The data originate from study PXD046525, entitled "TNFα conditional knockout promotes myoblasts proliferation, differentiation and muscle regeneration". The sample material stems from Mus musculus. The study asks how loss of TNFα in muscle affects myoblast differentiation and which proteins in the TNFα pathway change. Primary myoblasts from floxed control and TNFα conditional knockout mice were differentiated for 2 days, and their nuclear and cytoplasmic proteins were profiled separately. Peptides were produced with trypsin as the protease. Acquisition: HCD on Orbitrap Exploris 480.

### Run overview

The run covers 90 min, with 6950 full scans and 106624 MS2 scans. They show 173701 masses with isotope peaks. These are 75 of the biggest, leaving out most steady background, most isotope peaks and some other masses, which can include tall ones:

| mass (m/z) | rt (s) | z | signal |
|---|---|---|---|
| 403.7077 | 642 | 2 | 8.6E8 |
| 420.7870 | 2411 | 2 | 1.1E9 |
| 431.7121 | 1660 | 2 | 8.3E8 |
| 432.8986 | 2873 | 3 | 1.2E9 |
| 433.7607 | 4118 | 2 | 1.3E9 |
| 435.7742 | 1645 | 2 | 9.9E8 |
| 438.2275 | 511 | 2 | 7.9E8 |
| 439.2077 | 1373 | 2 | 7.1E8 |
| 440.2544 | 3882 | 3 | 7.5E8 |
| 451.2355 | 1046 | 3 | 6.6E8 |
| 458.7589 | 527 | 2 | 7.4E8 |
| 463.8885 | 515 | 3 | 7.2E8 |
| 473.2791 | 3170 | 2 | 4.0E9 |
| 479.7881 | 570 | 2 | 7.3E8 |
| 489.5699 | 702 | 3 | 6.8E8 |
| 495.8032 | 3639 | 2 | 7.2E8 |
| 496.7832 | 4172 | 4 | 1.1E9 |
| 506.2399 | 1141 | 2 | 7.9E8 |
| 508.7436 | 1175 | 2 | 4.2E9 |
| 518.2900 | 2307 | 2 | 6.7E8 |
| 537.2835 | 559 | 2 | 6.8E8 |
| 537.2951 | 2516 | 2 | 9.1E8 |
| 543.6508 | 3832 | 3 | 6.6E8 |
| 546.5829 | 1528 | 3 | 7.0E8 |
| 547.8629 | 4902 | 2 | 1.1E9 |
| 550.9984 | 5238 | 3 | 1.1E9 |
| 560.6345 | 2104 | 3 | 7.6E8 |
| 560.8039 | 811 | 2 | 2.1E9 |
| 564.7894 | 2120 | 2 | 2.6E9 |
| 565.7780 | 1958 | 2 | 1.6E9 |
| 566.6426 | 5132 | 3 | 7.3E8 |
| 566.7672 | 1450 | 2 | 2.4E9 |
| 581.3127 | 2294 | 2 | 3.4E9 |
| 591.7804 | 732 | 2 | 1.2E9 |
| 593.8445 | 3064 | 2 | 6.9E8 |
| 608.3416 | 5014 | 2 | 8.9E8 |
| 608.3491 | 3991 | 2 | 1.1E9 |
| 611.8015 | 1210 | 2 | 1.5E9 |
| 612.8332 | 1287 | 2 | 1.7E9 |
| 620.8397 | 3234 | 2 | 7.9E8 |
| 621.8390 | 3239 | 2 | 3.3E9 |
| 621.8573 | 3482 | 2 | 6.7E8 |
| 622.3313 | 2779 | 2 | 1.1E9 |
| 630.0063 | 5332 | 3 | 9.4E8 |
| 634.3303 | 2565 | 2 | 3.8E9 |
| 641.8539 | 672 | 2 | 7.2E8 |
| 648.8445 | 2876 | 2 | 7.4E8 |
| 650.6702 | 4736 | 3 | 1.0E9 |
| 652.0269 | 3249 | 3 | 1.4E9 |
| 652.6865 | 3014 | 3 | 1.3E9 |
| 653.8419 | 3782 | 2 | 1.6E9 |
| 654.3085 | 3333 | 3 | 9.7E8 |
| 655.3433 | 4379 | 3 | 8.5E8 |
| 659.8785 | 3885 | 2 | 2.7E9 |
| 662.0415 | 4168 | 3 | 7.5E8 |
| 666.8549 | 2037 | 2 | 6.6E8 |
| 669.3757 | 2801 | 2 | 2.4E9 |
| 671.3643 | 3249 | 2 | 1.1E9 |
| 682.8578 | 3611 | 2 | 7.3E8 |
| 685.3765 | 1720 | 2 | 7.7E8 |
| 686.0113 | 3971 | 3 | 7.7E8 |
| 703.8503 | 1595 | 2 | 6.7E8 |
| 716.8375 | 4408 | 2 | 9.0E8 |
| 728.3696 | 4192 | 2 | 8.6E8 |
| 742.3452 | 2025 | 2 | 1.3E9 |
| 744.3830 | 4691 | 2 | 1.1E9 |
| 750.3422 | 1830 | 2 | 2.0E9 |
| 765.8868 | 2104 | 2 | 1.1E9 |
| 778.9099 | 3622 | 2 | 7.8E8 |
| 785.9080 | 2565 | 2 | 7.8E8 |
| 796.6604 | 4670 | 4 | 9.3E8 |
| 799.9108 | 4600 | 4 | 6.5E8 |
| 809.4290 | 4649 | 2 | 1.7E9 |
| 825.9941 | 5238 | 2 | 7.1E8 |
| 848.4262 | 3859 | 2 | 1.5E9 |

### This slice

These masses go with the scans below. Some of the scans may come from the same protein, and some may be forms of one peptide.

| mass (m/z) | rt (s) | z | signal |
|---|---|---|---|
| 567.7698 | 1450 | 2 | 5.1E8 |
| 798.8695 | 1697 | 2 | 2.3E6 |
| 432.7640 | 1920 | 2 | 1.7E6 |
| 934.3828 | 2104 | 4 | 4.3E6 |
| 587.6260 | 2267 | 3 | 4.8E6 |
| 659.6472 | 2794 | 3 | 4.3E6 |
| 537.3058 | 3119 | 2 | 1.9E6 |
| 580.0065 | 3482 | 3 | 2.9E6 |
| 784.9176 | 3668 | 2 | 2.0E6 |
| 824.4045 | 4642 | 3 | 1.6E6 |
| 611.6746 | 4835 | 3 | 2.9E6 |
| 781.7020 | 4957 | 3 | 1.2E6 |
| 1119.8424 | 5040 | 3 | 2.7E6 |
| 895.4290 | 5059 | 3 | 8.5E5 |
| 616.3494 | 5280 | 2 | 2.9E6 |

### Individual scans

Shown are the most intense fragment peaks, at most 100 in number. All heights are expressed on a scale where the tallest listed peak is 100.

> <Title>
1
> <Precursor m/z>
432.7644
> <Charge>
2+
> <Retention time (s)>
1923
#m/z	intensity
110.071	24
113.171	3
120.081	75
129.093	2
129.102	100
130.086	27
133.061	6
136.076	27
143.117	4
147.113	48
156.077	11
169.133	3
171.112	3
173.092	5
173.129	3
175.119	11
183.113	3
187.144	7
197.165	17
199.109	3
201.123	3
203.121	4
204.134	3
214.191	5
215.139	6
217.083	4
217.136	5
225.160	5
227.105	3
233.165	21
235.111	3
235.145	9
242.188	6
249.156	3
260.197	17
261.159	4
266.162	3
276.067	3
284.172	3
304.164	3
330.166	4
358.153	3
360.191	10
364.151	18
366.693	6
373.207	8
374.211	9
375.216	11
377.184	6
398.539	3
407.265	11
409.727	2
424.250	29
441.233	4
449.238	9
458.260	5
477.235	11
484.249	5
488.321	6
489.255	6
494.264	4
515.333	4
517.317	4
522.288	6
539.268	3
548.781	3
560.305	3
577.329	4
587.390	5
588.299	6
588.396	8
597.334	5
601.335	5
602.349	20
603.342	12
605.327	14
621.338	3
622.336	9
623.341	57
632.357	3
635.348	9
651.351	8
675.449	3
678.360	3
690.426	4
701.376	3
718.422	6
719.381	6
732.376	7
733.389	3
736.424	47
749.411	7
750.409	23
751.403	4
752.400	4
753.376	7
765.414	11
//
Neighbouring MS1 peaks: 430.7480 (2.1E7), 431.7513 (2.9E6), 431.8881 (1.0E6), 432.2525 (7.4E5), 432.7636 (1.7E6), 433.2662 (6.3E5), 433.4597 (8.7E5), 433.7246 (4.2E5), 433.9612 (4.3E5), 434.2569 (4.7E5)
Peak annotations: y1 +K 147.113; y2 +I 260.197; y3 +F 407.265; y4 +D 522.288; y5 +T 623.341; y6 +I 736.424; b2 +KI 242.188; b4 +TD 458.260; b5 +F 605.327; b6 +I 718.422; y1-H2O 129.102; y1-NH3 130.086; b2-NH3 225.160; b4-NH3 441.233; b5-NH3 588.299; b6-NH3 701.376; a2 214.191; precursor-NH3^2 424.250; internal-ITD 330.166; internal-TDF 364.151; internal-ITDF 477.235; Imm-F 120.081
Best match: KITDFIK, probability 99%

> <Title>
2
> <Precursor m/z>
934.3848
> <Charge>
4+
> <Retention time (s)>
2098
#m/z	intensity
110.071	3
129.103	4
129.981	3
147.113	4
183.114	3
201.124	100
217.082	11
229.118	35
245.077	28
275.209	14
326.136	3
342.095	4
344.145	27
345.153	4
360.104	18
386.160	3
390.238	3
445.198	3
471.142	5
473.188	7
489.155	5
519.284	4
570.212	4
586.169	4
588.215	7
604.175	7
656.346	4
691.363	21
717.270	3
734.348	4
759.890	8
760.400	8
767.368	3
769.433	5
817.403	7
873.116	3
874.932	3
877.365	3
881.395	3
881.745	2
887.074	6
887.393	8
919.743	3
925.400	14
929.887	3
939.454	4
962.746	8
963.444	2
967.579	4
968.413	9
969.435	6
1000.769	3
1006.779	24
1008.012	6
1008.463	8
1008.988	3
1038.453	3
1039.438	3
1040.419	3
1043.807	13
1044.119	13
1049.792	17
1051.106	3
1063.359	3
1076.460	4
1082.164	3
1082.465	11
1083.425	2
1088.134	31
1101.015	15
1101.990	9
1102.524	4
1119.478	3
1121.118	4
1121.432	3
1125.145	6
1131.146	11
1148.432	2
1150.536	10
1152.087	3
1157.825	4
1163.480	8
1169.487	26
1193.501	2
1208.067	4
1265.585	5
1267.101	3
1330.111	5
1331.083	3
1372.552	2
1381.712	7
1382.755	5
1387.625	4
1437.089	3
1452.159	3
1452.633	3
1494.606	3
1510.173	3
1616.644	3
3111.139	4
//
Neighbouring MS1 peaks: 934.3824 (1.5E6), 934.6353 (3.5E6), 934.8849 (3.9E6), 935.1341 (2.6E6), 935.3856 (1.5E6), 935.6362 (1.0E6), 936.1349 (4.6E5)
Peak annotations: y1 +K 147.113; y2 +K 275.209; y3 +D 390.238; y4 +E 519.284; y5 +H 656.346; y6 +L 769.433; y8 +VV 967.579; y12 1381.712; y12^2 691.363; y13^2 +H 759.890; y14^2 +D 817.403; y15^2 +D 874.932; y16^2 +E 939.454; y19^2 +GEH 1101.015; y19^3 734.348; y20^2 +V 1150.536; y20^3 767.368; y21^2 +D 1208.067; y22^2 +D 1265.585; y23^2 +E 1330.111; y23^3 887.074; y24^2 +D 1387.625; y24^3 925.400; y25^2 +E 1452.159; y25^3 968.413; y26^3 +D 1006.779; y27^3 +E 1049.792; y28^3 +D 1088.134; y29^3 +E 1131.146; y30^3 +D 1169.487; y30^4 877.365; b2 +DL 229.118; b3 +D 344.145; b4 +E 473.188; b5 +D 588.215; b6 +E 717.270; y1-H2O 129.103; b3-H2O 326.136; b5-H2O 570.212; a2 201.124; a4 445.198; precursor-H2O^4 929.887; internal-DE 245.077; internal-DEDE 489.155; Imm-H 110.071
Best match: DLDEDEDEDEDDVGEHEDDHPGMEVVLHEDKK, probability 99%

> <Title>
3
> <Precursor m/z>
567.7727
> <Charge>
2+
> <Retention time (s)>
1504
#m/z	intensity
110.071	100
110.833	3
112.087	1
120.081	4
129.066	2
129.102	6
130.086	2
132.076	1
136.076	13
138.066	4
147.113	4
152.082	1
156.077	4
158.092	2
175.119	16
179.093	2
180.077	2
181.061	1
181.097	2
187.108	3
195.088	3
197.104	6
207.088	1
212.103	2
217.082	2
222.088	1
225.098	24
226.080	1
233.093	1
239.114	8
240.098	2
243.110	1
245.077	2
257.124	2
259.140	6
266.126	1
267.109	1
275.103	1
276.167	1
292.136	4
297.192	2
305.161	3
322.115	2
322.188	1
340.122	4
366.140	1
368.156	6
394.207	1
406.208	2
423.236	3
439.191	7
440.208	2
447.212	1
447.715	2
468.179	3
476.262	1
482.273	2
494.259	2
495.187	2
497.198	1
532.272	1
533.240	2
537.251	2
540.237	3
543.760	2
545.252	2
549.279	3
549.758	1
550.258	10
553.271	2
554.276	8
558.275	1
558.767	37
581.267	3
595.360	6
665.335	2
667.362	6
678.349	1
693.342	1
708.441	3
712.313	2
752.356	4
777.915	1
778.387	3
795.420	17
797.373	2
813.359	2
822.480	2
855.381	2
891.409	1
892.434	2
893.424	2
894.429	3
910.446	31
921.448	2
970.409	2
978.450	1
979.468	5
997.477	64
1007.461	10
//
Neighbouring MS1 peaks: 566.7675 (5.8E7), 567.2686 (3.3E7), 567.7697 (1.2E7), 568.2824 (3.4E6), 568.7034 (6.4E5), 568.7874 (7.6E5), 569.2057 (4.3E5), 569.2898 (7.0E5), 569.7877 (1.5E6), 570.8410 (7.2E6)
Peak annotations: y1 +R 175.119; y2 +F 322.188; y3 +T 423.236; y4 +M 554.276; y5 +I 667.362; y6 +Q 795.420; y7 +D 910.446; y8 +S 997.477; b2 +HS 225.098; b3 +D 340.122; b4 +Q 468.179; b5 +I 581.267; b6 +M 712.313; b7 +T 813.359; y1-NH3 158.092; y2-NH3 305.161; y3-NH3 406.208; y4-NH3 537.251; y6-NH3 778.387; y7-H2O 892.434; y7-NH3 893.424; y7-NH3^2 447.212; y8-H2O 979.468; b2-H2O 207.088; b3-H2O 322.115; b4-NH3^2 226.080; a2 197.104; a5 553.271; precursor-H2O^2 558.767; Imm-H 110.071; Imm-R-NH3 112.087; Imm-F 120.081
Best match: HSDQIMTFR, probability 99%
Apparently also in the isolation window: VRPEIINESGNPSYK (3+, m/z 568.30): y1 147.113; b4 482.273; y4 494.259; b5 595.360; b6 708.441; y7 752.356; b7 822.480

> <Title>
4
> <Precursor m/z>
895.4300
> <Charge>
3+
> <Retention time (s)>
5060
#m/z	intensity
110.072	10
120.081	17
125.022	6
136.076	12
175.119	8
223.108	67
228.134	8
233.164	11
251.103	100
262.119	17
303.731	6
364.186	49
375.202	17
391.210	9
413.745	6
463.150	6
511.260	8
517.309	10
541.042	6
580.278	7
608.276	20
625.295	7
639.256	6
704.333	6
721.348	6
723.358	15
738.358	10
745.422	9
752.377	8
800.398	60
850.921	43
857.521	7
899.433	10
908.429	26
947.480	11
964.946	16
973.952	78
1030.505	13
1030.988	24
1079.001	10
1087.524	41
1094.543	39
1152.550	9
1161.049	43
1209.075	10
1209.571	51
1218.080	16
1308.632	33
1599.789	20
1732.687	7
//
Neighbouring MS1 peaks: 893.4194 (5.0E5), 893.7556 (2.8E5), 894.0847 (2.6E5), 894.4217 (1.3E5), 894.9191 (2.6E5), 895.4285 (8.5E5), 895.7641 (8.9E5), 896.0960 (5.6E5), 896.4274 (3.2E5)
Peak annotations: y1 +R 175.119; y5 517.309; y7 +EV 745.422; y9 +SD 947.480; y10 +F 1094.543; y11 +N(+0.98) 1209.571; y12 +V 1308.632; y13^2 +H 723.358; y15 +PG 1599.789; y15^2 800.398; y16^2 +T 850.921; y17^2 +D 908.429; y18^2 +M 973.952; y19^2 +I 1030.505; y20^2 +N 1087.524; y21^2 +F 1161.049; b2 +SY 251.103; b3 +L 364.186; b4 +F 511.260; b5 +N 625.295; b13^2 738.358; y17-H2O^2 899.433; y18-H2O^2 964.946; y20-NH3^2 1079.001; y21-NH3^2 1152.550; y22-NH3^2 1209.075; b5-NH3 608.276; b6-NH3 721.348; a2 223.108; internal-NI 228.134; internal-FN 262.119; internal-LFN 375.202; internal-PGHV 391.210; Imm-H 110.072; Imm-F 120.081; Imm-Y 136.076
Best match: SYLFNIMDTPGHVN(+0.98)FSDEVTAGLR, probability 99%

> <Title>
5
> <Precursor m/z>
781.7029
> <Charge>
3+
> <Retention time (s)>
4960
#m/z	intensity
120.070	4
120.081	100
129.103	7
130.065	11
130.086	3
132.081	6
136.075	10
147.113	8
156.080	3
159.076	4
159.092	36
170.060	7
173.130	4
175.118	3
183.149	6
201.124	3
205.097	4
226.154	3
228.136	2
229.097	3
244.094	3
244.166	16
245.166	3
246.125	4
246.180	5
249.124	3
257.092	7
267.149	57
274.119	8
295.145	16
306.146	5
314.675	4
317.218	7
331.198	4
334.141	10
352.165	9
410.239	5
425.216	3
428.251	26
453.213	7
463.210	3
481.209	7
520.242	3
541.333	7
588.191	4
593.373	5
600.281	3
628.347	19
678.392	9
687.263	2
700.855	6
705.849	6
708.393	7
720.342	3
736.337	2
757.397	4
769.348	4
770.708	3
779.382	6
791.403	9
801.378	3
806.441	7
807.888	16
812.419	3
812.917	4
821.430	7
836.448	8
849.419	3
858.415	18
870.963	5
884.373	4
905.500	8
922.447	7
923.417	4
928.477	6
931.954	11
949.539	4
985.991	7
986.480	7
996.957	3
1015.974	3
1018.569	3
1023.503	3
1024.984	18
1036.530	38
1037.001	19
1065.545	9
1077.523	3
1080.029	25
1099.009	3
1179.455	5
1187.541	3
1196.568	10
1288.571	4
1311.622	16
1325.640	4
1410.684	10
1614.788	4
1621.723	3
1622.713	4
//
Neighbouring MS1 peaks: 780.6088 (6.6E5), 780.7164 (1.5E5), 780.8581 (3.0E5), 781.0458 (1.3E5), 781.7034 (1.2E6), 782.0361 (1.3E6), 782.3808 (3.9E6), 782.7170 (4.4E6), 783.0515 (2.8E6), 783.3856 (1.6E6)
Peak annotations: y1 +K 147.113; y2 +P 244.166; y3 +S 331.198; y4 +P 428.251; y5 +I 541.333; y6 +H 678.392; y7 +Q 806.441; y9 +C(+57.02)V 1065.545; y11 +DM 1311.622; y12 +V 1410.684; y12^2 705.849; y13^2 +F 779.382; y14 +G 1614.788; y14^2 807.888; y15^2 +T 858.415; y16^2 +F 931.954; y18^2 +GE 1024.984; b2 +FF 295.145; b3 +G 352.165; b4 +E 481.209; b19^2 1099.009; y1-H2O 129.103; y1-NH3 130.086; y2-H2O 226.154; y4-H2O 410.239; y15-H2O^2 849.419; y18-H2O^2 1015.974; a2 267.149; a4 453.213; internal-TG 159.076; internal-FG 205.097; internal-VQ 228.136; internal-FT 249.124; internal-FTG 306.146; internal-FGE 334.141; Imm-F 120.081
Best match: FFGEFTGFVDMC(+57.02)VQHIPSPK, probability 99%

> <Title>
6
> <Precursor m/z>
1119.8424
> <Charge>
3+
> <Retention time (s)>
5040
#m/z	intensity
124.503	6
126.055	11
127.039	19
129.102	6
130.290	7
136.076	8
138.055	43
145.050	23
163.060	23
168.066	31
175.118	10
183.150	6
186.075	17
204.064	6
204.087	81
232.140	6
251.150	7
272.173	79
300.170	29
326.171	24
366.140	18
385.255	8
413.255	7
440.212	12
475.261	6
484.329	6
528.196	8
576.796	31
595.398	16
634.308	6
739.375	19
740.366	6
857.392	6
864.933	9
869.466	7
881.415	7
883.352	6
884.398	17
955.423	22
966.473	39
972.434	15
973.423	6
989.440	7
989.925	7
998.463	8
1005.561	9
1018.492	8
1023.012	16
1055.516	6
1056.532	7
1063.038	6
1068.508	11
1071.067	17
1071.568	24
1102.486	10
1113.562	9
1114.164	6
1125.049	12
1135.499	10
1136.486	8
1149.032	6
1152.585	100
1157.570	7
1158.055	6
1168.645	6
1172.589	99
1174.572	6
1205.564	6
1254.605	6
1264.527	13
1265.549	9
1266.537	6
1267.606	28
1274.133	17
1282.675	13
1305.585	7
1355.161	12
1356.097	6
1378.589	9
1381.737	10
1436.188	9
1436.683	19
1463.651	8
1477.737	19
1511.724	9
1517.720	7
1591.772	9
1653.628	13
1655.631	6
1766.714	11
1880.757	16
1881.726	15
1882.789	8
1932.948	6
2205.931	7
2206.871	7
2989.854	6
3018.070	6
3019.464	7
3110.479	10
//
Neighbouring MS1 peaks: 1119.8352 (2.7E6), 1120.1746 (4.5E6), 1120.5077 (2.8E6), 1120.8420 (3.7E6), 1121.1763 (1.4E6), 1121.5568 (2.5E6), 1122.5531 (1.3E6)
Peak annotations: y1 +R 175.118; y2 +G 232.140; y4 +KD 475.261; y9 1018.492; y15^2 864.933; b2 +LW 300.170; b3 +L 413.255; a2 272.173; a3 385.255; ox HexNAc fragment 138.055; ox HexNAc-2H2O 168.066; ox HexNAc-H2O 186.075; ox HexNAc 204.087; ox HexHexNAc 366.140; ox Hex2HexNAc 528.196; Y0^2 1071.067; Y1^2 1172.589; Y2^2 1274.133; Y3^2 1355.161; Y4^2 1436.188; Y0^2+i 1071.568; Y4^2+i 1436.683
Best match: LWLPVN(+1216.42)LTWADLEDKDGR, probability 90%

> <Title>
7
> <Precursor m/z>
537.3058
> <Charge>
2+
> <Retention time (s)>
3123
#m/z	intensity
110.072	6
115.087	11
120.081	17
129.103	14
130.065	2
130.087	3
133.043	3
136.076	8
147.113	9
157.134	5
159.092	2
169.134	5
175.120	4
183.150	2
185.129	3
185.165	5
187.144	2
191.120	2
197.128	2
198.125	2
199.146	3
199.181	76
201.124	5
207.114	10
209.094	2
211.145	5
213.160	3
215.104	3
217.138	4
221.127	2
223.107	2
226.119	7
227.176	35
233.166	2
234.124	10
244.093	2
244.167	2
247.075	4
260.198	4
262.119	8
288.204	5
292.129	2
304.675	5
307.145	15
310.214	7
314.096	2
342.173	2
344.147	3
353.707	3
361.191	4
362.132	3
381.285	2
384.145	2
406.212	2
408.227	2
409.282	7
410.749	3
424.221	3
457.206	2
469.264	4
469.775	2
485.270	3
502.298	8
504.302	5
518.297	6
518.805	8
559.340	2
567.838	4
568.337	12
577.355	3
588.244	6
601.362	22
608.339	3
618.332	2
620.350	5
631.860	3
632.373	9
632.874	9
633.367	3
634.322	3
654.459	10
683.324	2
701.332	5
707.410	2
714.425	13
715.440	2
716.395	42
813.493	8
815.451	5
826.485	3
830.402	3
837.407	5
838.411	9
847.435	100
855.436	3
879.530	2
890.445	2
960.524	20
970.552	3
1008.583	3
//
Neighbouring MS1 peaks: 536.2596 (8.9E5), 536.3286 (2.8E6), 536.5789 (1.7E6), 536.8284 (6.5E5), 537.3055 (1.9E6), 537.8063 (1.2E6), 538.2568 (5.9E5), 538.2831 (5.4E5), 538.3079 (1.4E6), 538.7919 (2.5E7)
Peak annotations: y1 +K 147.113; y2 +L 260.198; y4 +NQ 502.298; y5 +V 601.362; y6 +D 716.395; y7 +M 847.435; y7^2 424.221; y8 +L 960.524; b2 +LL 227.176; y1-H2O 129.103; y1-NH3 130.087; y4-NH3 485.270; y7-NH3 830.402; a2 199.181; internal-DV 215.104; internal-MD 247.075; internal-DVNQ 457.206
Best match: LLMDVNQLK, probability 99%

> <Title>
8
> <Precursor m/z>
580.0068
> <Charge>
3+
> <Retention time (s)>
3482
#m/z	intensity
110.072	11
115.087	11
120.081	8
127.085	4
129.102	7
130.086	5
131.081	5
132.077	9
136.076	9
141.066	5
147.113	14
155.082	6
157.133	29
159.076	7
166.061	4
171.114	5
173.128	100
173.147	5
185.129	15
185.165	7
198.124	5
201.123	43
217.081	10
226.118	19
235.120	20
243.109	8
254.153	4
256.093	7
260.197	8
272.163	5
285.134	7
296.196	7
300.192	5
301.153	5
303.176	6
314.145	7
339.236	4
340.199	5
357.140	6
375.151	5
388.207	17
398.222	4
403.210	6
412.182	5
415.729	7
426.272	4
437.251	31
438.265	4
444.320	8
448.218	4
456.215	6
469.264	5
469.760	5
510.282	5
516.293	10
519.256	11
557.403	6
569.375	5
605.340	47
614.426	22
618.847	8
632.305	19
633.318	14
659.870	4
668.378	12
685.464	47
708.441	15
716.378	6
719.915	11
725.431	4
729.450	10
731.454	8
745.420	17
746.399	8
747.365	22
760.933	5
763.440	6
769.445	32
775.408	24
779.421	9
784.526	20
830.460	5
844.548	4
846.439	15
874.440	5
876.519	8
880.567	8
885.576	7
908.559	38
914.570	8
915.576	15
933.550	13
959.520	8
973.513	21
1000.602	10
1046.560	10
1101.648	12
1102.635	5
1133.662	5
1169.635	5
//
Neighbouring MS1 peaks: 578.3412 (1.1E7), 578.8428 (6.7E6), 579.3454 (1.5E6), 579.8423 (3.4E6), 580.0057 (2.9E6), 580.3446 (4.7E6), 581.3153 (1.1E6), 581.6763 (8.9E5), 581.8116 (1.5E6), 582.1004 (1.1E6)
Peak annotations: y3 +HLA 340.199; y4 +P 437.251; y6 +PA 605.340; y6^2 303.176; y8 +PQ 830.460; y8^2 415.729; y11 +PLE 1169.635; y13^2 +IR 719.915; y14^2 +V 769.445; b2 +SI 201.123; b3 +V 300.192; b5 +IR 569.375; b8 +PLE 908.559; b10 +PQ 1133.662; y2-H2O 185.129; y7-NH3 716.378; y14-NH3^2 760.933; a2 173.128; a8 880.567; internal-PAPH 403.210; internal-PAPHL 516.293; Imm-H 110.072
Best match: SIVIRPLEPQPAPHLA, probability 85%; or something unlisted, probability 15%

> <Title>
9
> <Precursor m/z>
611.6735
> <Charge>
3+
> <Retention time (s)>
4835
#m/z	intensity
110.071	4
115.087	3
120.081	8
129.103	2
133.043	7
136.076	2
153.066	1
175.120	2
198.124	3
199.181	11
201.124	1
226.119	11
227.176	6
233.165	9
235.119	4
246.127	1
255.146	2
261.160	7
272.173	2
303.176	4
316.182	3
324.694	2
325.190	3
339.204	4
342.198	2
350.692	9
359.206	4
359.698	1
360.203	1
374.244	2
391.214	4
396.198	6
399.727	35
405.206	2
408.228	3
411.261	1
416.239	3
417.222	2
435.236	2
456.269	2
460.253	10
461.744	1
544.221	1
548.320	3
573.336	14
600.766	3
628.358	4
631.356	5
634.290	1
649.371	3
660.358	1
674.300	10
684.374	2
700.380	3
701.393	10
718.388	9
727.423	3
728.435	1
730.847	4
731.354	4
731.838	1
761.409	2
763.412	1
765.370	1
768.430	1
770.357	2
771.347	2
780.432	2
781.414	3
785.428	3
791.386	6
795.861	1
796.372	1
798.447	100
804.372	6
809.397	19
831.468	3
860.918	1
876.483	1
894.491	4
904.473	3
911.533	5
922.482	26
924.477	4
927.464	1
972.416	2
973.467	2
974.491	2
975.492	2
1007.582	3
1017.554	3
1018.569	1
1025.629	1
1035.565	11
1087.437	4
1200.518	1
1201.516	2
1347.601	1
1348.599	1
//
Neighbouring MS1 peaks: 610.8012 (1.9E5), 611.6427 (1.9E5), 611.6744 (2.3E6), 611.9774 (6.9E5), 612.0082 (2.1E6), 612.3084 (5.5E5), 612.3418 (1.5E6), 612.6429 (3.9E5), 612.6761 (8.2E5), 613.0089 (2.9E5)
Peak annotations: y1 +R 175.120; y2 +P 272.173; y3 +S 359.206; y4 +T 460.253; y5 +L 573.336; y6 +Q 701.393; y7 +P 798.447; y7^2 399.727; y8 +L 911.533; y8^2 456.269; b2 +HP 235.119; b4 +SI 435.236; b5 +L 548.320; b6 +T 649.371; b6^2 325.190; b7 +C(+57.02) 809.397; b7^2 405.206; b8 +L 922.482; b8^2 461.744; b9 +L 1035.565; y2-NH3 255.146; y6-NH3 684.374; y6-H2O^2 342.198; y7-H2O 780.432; y7-NH3^2 391.214; y9-NH3 1007.582; b4-H2O 417.222; b6-H2O 631.356; b6-H2O^2 316.182; b7-H2O 791.386; b7-H2O^2 396.198; b8-H2O 904.473; b9-H2O 1017.554; a8 894.491; internal-PQ-CO 198.124; internal-IL-CO 199.181; internal-SI 201.124; internal-PQ 226.119; internal-IL 227.176; internal-LPQ 339.204; internal-PSIL 411.261; Imm-H 110.071; Imm-C(cam) 133.043
Best match: HPSILTC(+57.02)LLPQLTSPR, probability 99%

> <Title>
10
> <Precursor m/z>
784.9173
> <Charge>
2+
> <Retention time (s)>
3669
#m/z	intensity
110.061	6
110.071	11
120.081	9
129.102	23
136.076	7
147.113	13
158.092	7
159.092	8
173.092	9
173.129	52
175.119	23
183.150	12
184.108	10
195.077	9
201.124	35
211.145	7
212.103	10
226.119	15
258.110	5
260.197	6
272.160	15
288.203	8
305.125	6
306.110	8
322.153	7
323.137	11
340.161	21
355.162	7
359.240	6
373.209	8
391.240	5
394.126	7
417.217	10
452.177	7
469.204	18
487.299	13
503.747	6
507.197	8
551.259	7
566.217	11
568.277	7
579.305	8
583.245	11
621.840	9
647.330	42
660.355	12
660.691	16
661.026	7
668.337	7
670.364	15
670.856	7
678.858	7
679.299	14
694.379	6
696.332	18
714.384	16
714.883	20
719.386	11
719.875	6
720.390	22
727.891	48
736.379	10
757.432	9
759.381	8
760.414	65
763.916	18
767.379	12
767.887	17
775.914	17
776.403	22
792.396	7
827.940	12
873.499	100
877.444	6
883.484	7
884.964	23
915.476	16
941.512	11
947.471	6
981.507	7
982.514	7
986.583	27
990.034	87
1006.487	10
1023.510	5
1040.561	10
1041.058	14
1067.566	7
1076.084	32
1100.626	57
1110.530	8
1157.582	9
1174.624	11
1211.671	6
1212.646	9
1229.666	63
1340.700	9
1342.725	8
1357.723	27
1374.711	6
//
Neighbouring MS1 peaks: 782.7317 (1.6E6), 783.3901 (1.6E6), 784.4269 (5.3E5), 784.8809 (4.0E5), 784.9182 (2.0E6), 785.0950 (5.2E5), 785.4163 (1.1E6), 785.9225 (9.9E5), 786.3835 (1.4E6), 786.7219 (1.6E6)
Peak annotations: y1 +R 175.119; y2 +L 288.203; y3 +A 359.240; y4 +Q 487.299; y5 +C(+57.02) 647.330; y6 +L 760.414; y7 +L 873.499; y8 +I 986.583; y9 +N 1100.626; y10 +E 1229.666; y11 +Q 1357.723; y12^2 +P 727.891; b2 +NP 212.103; b3 +Q 340.161; b4 +E 469.204; b5 +N 583.245; b6 +I 696.332; y1-NH3 158.092; y10-NH3 1212.646; y11-NH3 1340.700; y11-H2O^2 670.364; y11-NH3^2 670.856; y12-NH3^2 719.386; b2-NH3 195.077; b3-H2O 322.153; b3-NH3 323.137; b4-NH3 452.177; b5-NH3 566.217; b6-NH3 679.299; b7-NH3 792.396; a2 184.108; a6 668.337; precursor-H2O^2 775.914; precursor-NH3^2 776.403; internal-PQ 226.119; internal-QE 258.110; internal-PQE 355.162
Best match: NPQENILLC(+57.02)QALR, probability 99%

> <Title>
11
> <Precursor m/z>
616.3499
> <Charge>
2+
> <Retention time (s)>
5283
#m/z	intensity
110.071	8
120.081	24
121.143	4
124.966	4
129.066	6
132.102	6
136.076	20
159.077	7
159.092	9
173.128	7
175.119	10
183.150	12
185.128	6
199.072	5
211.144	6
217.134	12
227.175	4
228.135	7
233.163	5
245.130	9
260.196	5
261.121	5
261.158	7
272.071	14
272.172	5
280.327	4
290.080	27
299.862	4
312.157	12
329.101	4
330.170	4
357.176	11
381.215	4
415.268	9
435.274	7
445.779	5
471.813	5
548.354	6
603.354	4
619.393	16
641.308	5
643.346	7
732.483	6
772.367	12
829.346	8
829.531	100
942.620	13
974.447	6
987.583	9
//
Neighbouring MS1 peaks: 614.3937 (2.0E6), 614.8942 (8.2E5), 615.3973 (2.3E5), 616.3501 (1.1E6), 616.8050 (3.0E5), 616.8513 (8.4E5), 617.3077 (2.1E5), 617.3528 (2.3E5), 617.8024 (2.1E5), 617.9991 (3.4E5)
Peak annotations: y1 +R 175.119; y3 +FL 435.274; y4 +I 548.354; y5 +A 619.393; y6 +L 732.483; y7 +P 829.531; y7^2 415.268; y8 +L 942.620; y8^2 471.813; b2 +EC(+57.02) 290.080; b2-H2O 272.071; internal-LP-CO 183.150; internal-LA 185.128; internal-LP 211.144; internal-IF-CO 233.163; internal-IF 261.158; Imm-F 120.081
Best match: EC(+57.02)LPLAIFLR, probability 99%

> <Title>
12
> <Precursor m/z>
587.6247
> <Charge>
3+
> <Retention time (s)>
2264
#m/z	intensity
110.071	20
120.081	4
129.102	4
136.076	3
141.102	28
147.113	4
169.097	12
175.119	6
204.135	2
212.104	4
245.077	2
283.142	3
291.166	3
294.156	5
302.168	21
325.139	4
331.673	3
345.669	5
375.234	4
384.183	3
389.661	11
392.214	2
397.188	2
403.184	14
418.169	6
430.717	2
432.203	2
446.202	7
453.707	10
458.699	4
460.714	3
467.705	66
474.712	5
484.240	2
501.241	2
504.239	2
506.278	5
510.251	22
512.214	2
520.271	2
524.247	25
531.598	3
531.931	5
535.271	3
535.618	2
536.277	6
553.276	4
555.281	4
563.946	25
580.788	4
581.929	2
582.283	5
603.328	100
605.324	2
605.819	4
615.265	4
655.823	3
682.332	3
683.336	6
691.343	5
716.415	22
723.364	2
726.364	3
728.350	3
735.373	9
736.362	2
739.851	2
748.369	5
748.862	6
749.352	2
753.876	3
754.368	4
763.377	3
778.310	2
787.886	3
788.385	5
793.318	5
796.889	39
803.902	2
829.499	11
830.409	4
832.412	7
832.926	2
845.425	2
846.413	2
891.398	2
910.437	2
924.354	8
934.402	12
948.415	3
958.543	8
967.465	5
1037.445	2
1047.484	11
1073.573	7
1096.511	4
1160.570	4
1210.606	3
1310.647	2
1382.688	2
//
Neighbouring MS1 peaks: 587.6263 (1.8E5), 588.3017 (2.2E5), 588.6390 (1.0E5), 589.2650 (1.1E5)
Peak annotations: y1 +K 147.113; y2 +G 204.135; y3 +S 291.166; y4 +T 392.214; y5 +Q 520.271; y6 +Y 683.336; y7 +F 830.409; y8 +H 967.465; y8^2 484.240; y9 +E 1096.511; y11 +TL 1310.647; y11^2 655.823; y12^2 +A 691.343; y13^2 +N 748.369; y14^2 +P 796.889; y14^3 531.598; y15^2 +P 845.425; y15^3 563.946; b2 +AP 169.097; y1-H2O 129.102; y12-H2O^2 682.332; y13-NH3^2 739.851; y14-H2O^2 787.886; y14-NH3^2 788.385; a2 141.102; internal-PNA 283.142; Imm-H 110.071; Imm-F 120.081; Imm-Y 136.076; y14^3+i 531.931
Best match: APPNATLEHFYQTSGK, probability 99%
Apparently also in the isolation window: VGHSTAHDEIIPMSIR (3+, m/z 588.30): y1 175.119; b3 294.156; y3 375.234; y4 506.278; b6 553.276; y5 603.328; y6 716.415; y7 829.499; b9 934.402; y8 958.543; b10 1047.484; y9 1073.573; b11 1160.570

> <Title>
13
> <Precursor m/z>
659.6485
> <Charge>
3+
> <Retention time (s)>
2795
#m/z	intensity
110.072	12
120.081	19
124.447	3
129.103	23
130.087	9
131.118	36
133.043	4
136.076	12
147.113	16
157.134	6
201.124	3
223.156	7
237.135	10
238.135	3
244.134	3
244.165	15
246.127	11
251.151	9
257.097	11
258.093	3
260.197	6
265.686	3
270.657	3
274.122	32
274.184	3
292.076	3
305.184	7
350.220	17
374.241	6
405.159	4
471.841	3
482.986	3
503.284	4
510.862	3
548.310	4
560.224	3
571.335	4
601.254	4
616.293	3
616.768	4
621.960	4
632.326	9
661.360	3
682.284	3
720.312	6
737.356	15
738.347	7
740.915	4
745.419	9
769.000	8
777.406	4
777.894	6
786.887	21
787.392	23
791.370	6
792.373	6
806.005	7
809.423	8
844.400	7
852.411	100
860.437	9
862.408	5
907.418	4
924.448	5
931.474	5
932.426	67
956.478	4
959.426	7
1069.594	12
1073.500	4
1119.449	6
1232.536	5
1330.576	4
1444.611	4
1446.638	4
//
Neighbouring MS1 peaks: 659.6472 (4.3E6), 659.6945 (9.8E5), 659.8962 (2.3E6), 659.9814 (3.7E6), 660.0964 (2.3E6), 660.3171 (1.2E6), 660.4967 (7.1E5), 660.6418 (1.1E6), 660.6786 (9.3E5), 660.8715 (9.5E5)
Peak annotations: y1 +K 147.113; y2 +I 260.197; y3 +N 374.241; y4 +E 503.284; y5 +E 632.326; y7 +DL 860.437; y8 +A 931.474; y12^2 737.356; y13^2 +V 786.887; y14^2 +M 852.411; y15^2 +C(+57.02) 932.426; b2 +LC(+57.02) 274.122; b3 +M 405.159; b10 1232.536; b10^2 616.768; y1-H2O 129.103; y1-NH3 130.087; a2 246.127; internal-PC(+57.02) 258.093; Imm-C(cam) 133.043; y13^2+i 787.392
Best match: LC(+57.02)MVRPC(+57.02)EADLEENIK, probability 99%

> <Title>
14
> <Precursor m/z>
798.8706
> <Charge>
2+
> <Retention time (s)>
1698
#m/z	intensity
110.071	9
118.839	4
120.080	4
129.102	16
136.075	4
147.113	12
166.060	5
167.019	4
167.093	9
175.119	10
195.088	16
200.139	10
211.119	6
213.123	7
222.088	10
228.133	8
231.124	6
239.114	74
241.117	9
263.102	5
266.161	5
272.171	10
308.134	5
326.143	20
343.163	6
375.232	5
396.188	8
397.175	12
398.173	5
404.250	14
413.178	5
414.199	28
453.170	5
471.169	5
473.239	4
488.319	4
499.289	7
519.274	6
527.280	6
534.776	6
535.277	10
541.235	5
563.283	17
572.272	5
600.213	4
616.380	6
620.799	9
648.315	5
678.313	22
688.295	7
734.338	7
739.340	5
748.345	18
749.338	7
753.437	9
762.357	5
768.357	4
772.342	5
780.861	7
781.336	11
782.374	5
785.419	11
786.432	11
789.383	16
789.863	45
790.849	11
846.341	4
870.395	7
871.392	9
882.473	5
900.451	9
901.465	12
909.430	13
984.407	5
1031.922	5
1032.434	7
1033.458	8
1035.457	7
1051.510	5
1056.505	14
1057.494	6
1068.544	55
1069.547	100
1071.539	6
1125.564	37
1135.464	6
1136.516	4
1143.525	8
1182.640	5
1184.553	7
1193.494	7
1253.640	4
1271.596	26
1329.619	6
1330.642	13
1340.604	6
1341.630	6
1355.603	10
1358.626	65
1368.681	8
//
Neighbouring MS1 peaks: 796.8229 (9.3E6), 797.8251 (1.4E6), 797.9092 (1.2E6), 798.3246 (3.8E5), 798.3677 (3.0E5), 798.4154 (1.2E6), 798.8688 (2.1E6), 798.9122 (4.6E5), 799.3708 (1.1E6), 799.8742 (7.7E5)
Peak annotations: y1 +K 147.113; y4 +GSL 404.250; y5 +D 519.274; y6 +E 648.315; y7 +N 762.357; y8 +F 909.430; y9 +F 1056.505; y10 +Q 1184.553; y11 +S 1271.596; y12 +S 1358.626; y13^2 +H 748.345; b2 +TH 239.114; b3 +S 326.143; b4 +S 413.178; b5 +Q 541.235; b6 +F 688.295; b10 1193.494; y1-H2O 129.102; y12-H2O 1340.604; y13-H2O^2 739.340; b3-H2O 308.134; a2 211.119; precursor-H2O^2 789.863; Imm-H 110.071; Imm-F 120.080
Best match: THSSQFFNEDGSLK, probability 99%

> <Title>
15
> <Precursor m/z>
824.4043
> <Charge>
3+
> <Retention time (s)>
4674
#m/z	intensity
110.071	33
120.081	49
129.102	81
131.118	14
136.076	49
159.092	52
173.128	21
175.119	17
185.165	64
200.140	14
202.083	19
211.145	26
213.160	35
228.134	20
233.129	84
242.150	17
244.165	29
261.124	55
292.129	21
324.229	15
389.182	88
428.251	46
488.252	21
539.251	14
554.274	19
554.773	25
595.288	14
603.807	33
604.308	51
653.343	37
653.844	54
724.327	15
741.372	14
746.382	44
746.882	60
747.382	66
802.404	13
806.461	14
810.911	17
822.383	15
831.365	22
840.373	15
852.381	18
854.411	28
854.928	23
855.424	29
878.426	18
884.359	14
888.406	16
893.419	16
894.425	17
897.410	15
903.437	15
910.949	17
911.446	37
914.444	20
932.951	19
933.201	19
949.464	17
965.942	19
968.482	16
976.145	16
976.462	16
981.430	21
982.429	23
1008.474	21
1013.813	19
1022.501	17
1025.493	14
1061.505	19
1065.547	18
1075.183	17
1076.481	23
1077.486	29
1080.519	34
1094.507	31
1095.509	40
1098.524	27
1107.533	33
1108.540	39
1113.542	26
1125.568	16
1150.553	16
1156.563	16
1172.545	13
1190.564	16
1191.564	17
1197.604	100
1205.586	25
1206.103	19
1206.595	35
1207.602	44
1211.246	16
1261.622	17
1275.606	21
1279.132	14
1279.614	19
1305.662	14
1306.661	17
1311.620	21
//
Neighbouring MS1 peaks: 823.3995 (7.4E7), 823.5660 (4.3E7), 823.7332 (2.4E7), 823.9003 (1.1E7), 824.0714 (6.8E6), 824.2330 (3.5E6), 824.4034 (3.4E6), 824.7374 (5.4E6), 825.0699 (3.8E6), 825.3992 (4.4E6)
Compared with scan 5, this peptide measures about 128.10 Da heavier. Recurring here: scan 5's y2, y4, y9 and y11.
Peak annotations: y2 +PK 244.165; y4 +PS 428.251; y7 +QHI 806.461; y9 +C(+57.02)V 1065.547; y11 +DM 1311.620; y19^2 1098.524; b8 914.444; b9 +F 1061.505; b11 +VD 1275.606; b15^2 897.410; b16^2 +H 965.942; y1-H2O 129.102; b15-H2O^2 888.406; Imm-H 110.071; Imm-F 120.081
Best match: KFFGEFTGFVDMC(+57.02)VQHIPSPK, probability 90%
Apparently also in the isolation window: LQQLFNHTMFILEQEEYQR (3+, m/z 823.07): y1 175.119; b2 242.150; y4 595.288; y5 724.327; y6 852.381; y7 981.430; y8 1094.507; y9 1207.602

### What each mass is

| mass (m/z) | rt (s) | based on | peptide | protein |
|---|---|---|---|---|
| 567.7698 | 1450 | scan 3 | HSDQIMTFR | Abraxas1 |
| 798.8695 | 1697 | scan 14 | THSSQFFNEDGSLK | Abraxas1 |
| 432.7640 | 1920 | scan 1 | KITDFIK | Rps4x |
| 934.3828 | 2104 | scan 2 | DLDEDEDEDEDDVGEHEDDHPGMEVVLHEDKK | Eftud2 |
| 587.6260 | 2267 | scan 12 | APPNATLEHFYQTSGK | Cers2 |
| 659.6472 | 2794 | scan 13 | LC(+57.02)MVRPC(+57.02)EADLEENIK | Ccn2 |
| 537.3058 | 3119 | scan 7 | LLMDVNQLK | Abraxas1 |
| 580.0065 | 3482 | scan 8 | SIVIRPLEPQPAPHLA | Eftud2 |
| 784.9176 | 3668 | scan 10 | NPQENILLC(+57.02)QALR | Abraxas1 |
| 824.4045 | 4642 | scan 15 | KFFGEFTGFVDMC(+57.02)VQHIPSPK | Eftud2 |
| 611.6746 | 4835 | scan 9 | HPSILTC(+57.02)LLPQLTSPR | Cand1 |
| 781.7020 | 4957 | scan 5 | FFGEFTGFVDMC(+57.02)VQHIPSPK | Eftud2 |
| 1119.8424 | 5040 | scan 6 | LWLPVN(+1216.42)LTWADLEDKDGR | Cers2 |
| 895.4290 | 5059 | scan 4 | SYLFNIMDTPGHVN(+0.98)FSDEVTAGLR | Eftud2 |
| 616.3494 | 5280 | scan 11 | EC(+57.02)LPLAIFLR | a variant or close relative of Rps4x |

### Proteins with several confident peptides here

- Scans 1 and 11: 2 peptides of Small ribosomal subunit protein eS4 (Rps4x, P62702) or of its close relatives.
- Scans 2, 4, 5, 8 and 15: 5 peptides of 116 kDa U5 small nuclear ribonucleoprotein component (Eftud2, O08810). These scans cover residues 32-63, 196-219, 421-441 and 914-929 of its 971 residues.
- Scans 3, 7, 10 and 14: 4 peptides of BRCA1-A complex subunit Abraxas 1 (Abraxas1, Q8BPZ8). These scans cover residues 105-113, 197-210, 243-251 and 272-284 of its 407 residues.
- Scans 6 and 12: 2 peptides of Ceramide synthase 2 (Cers2, Q924Z4). These scans cover residues 14-31 and 78-93 of its 380 residues.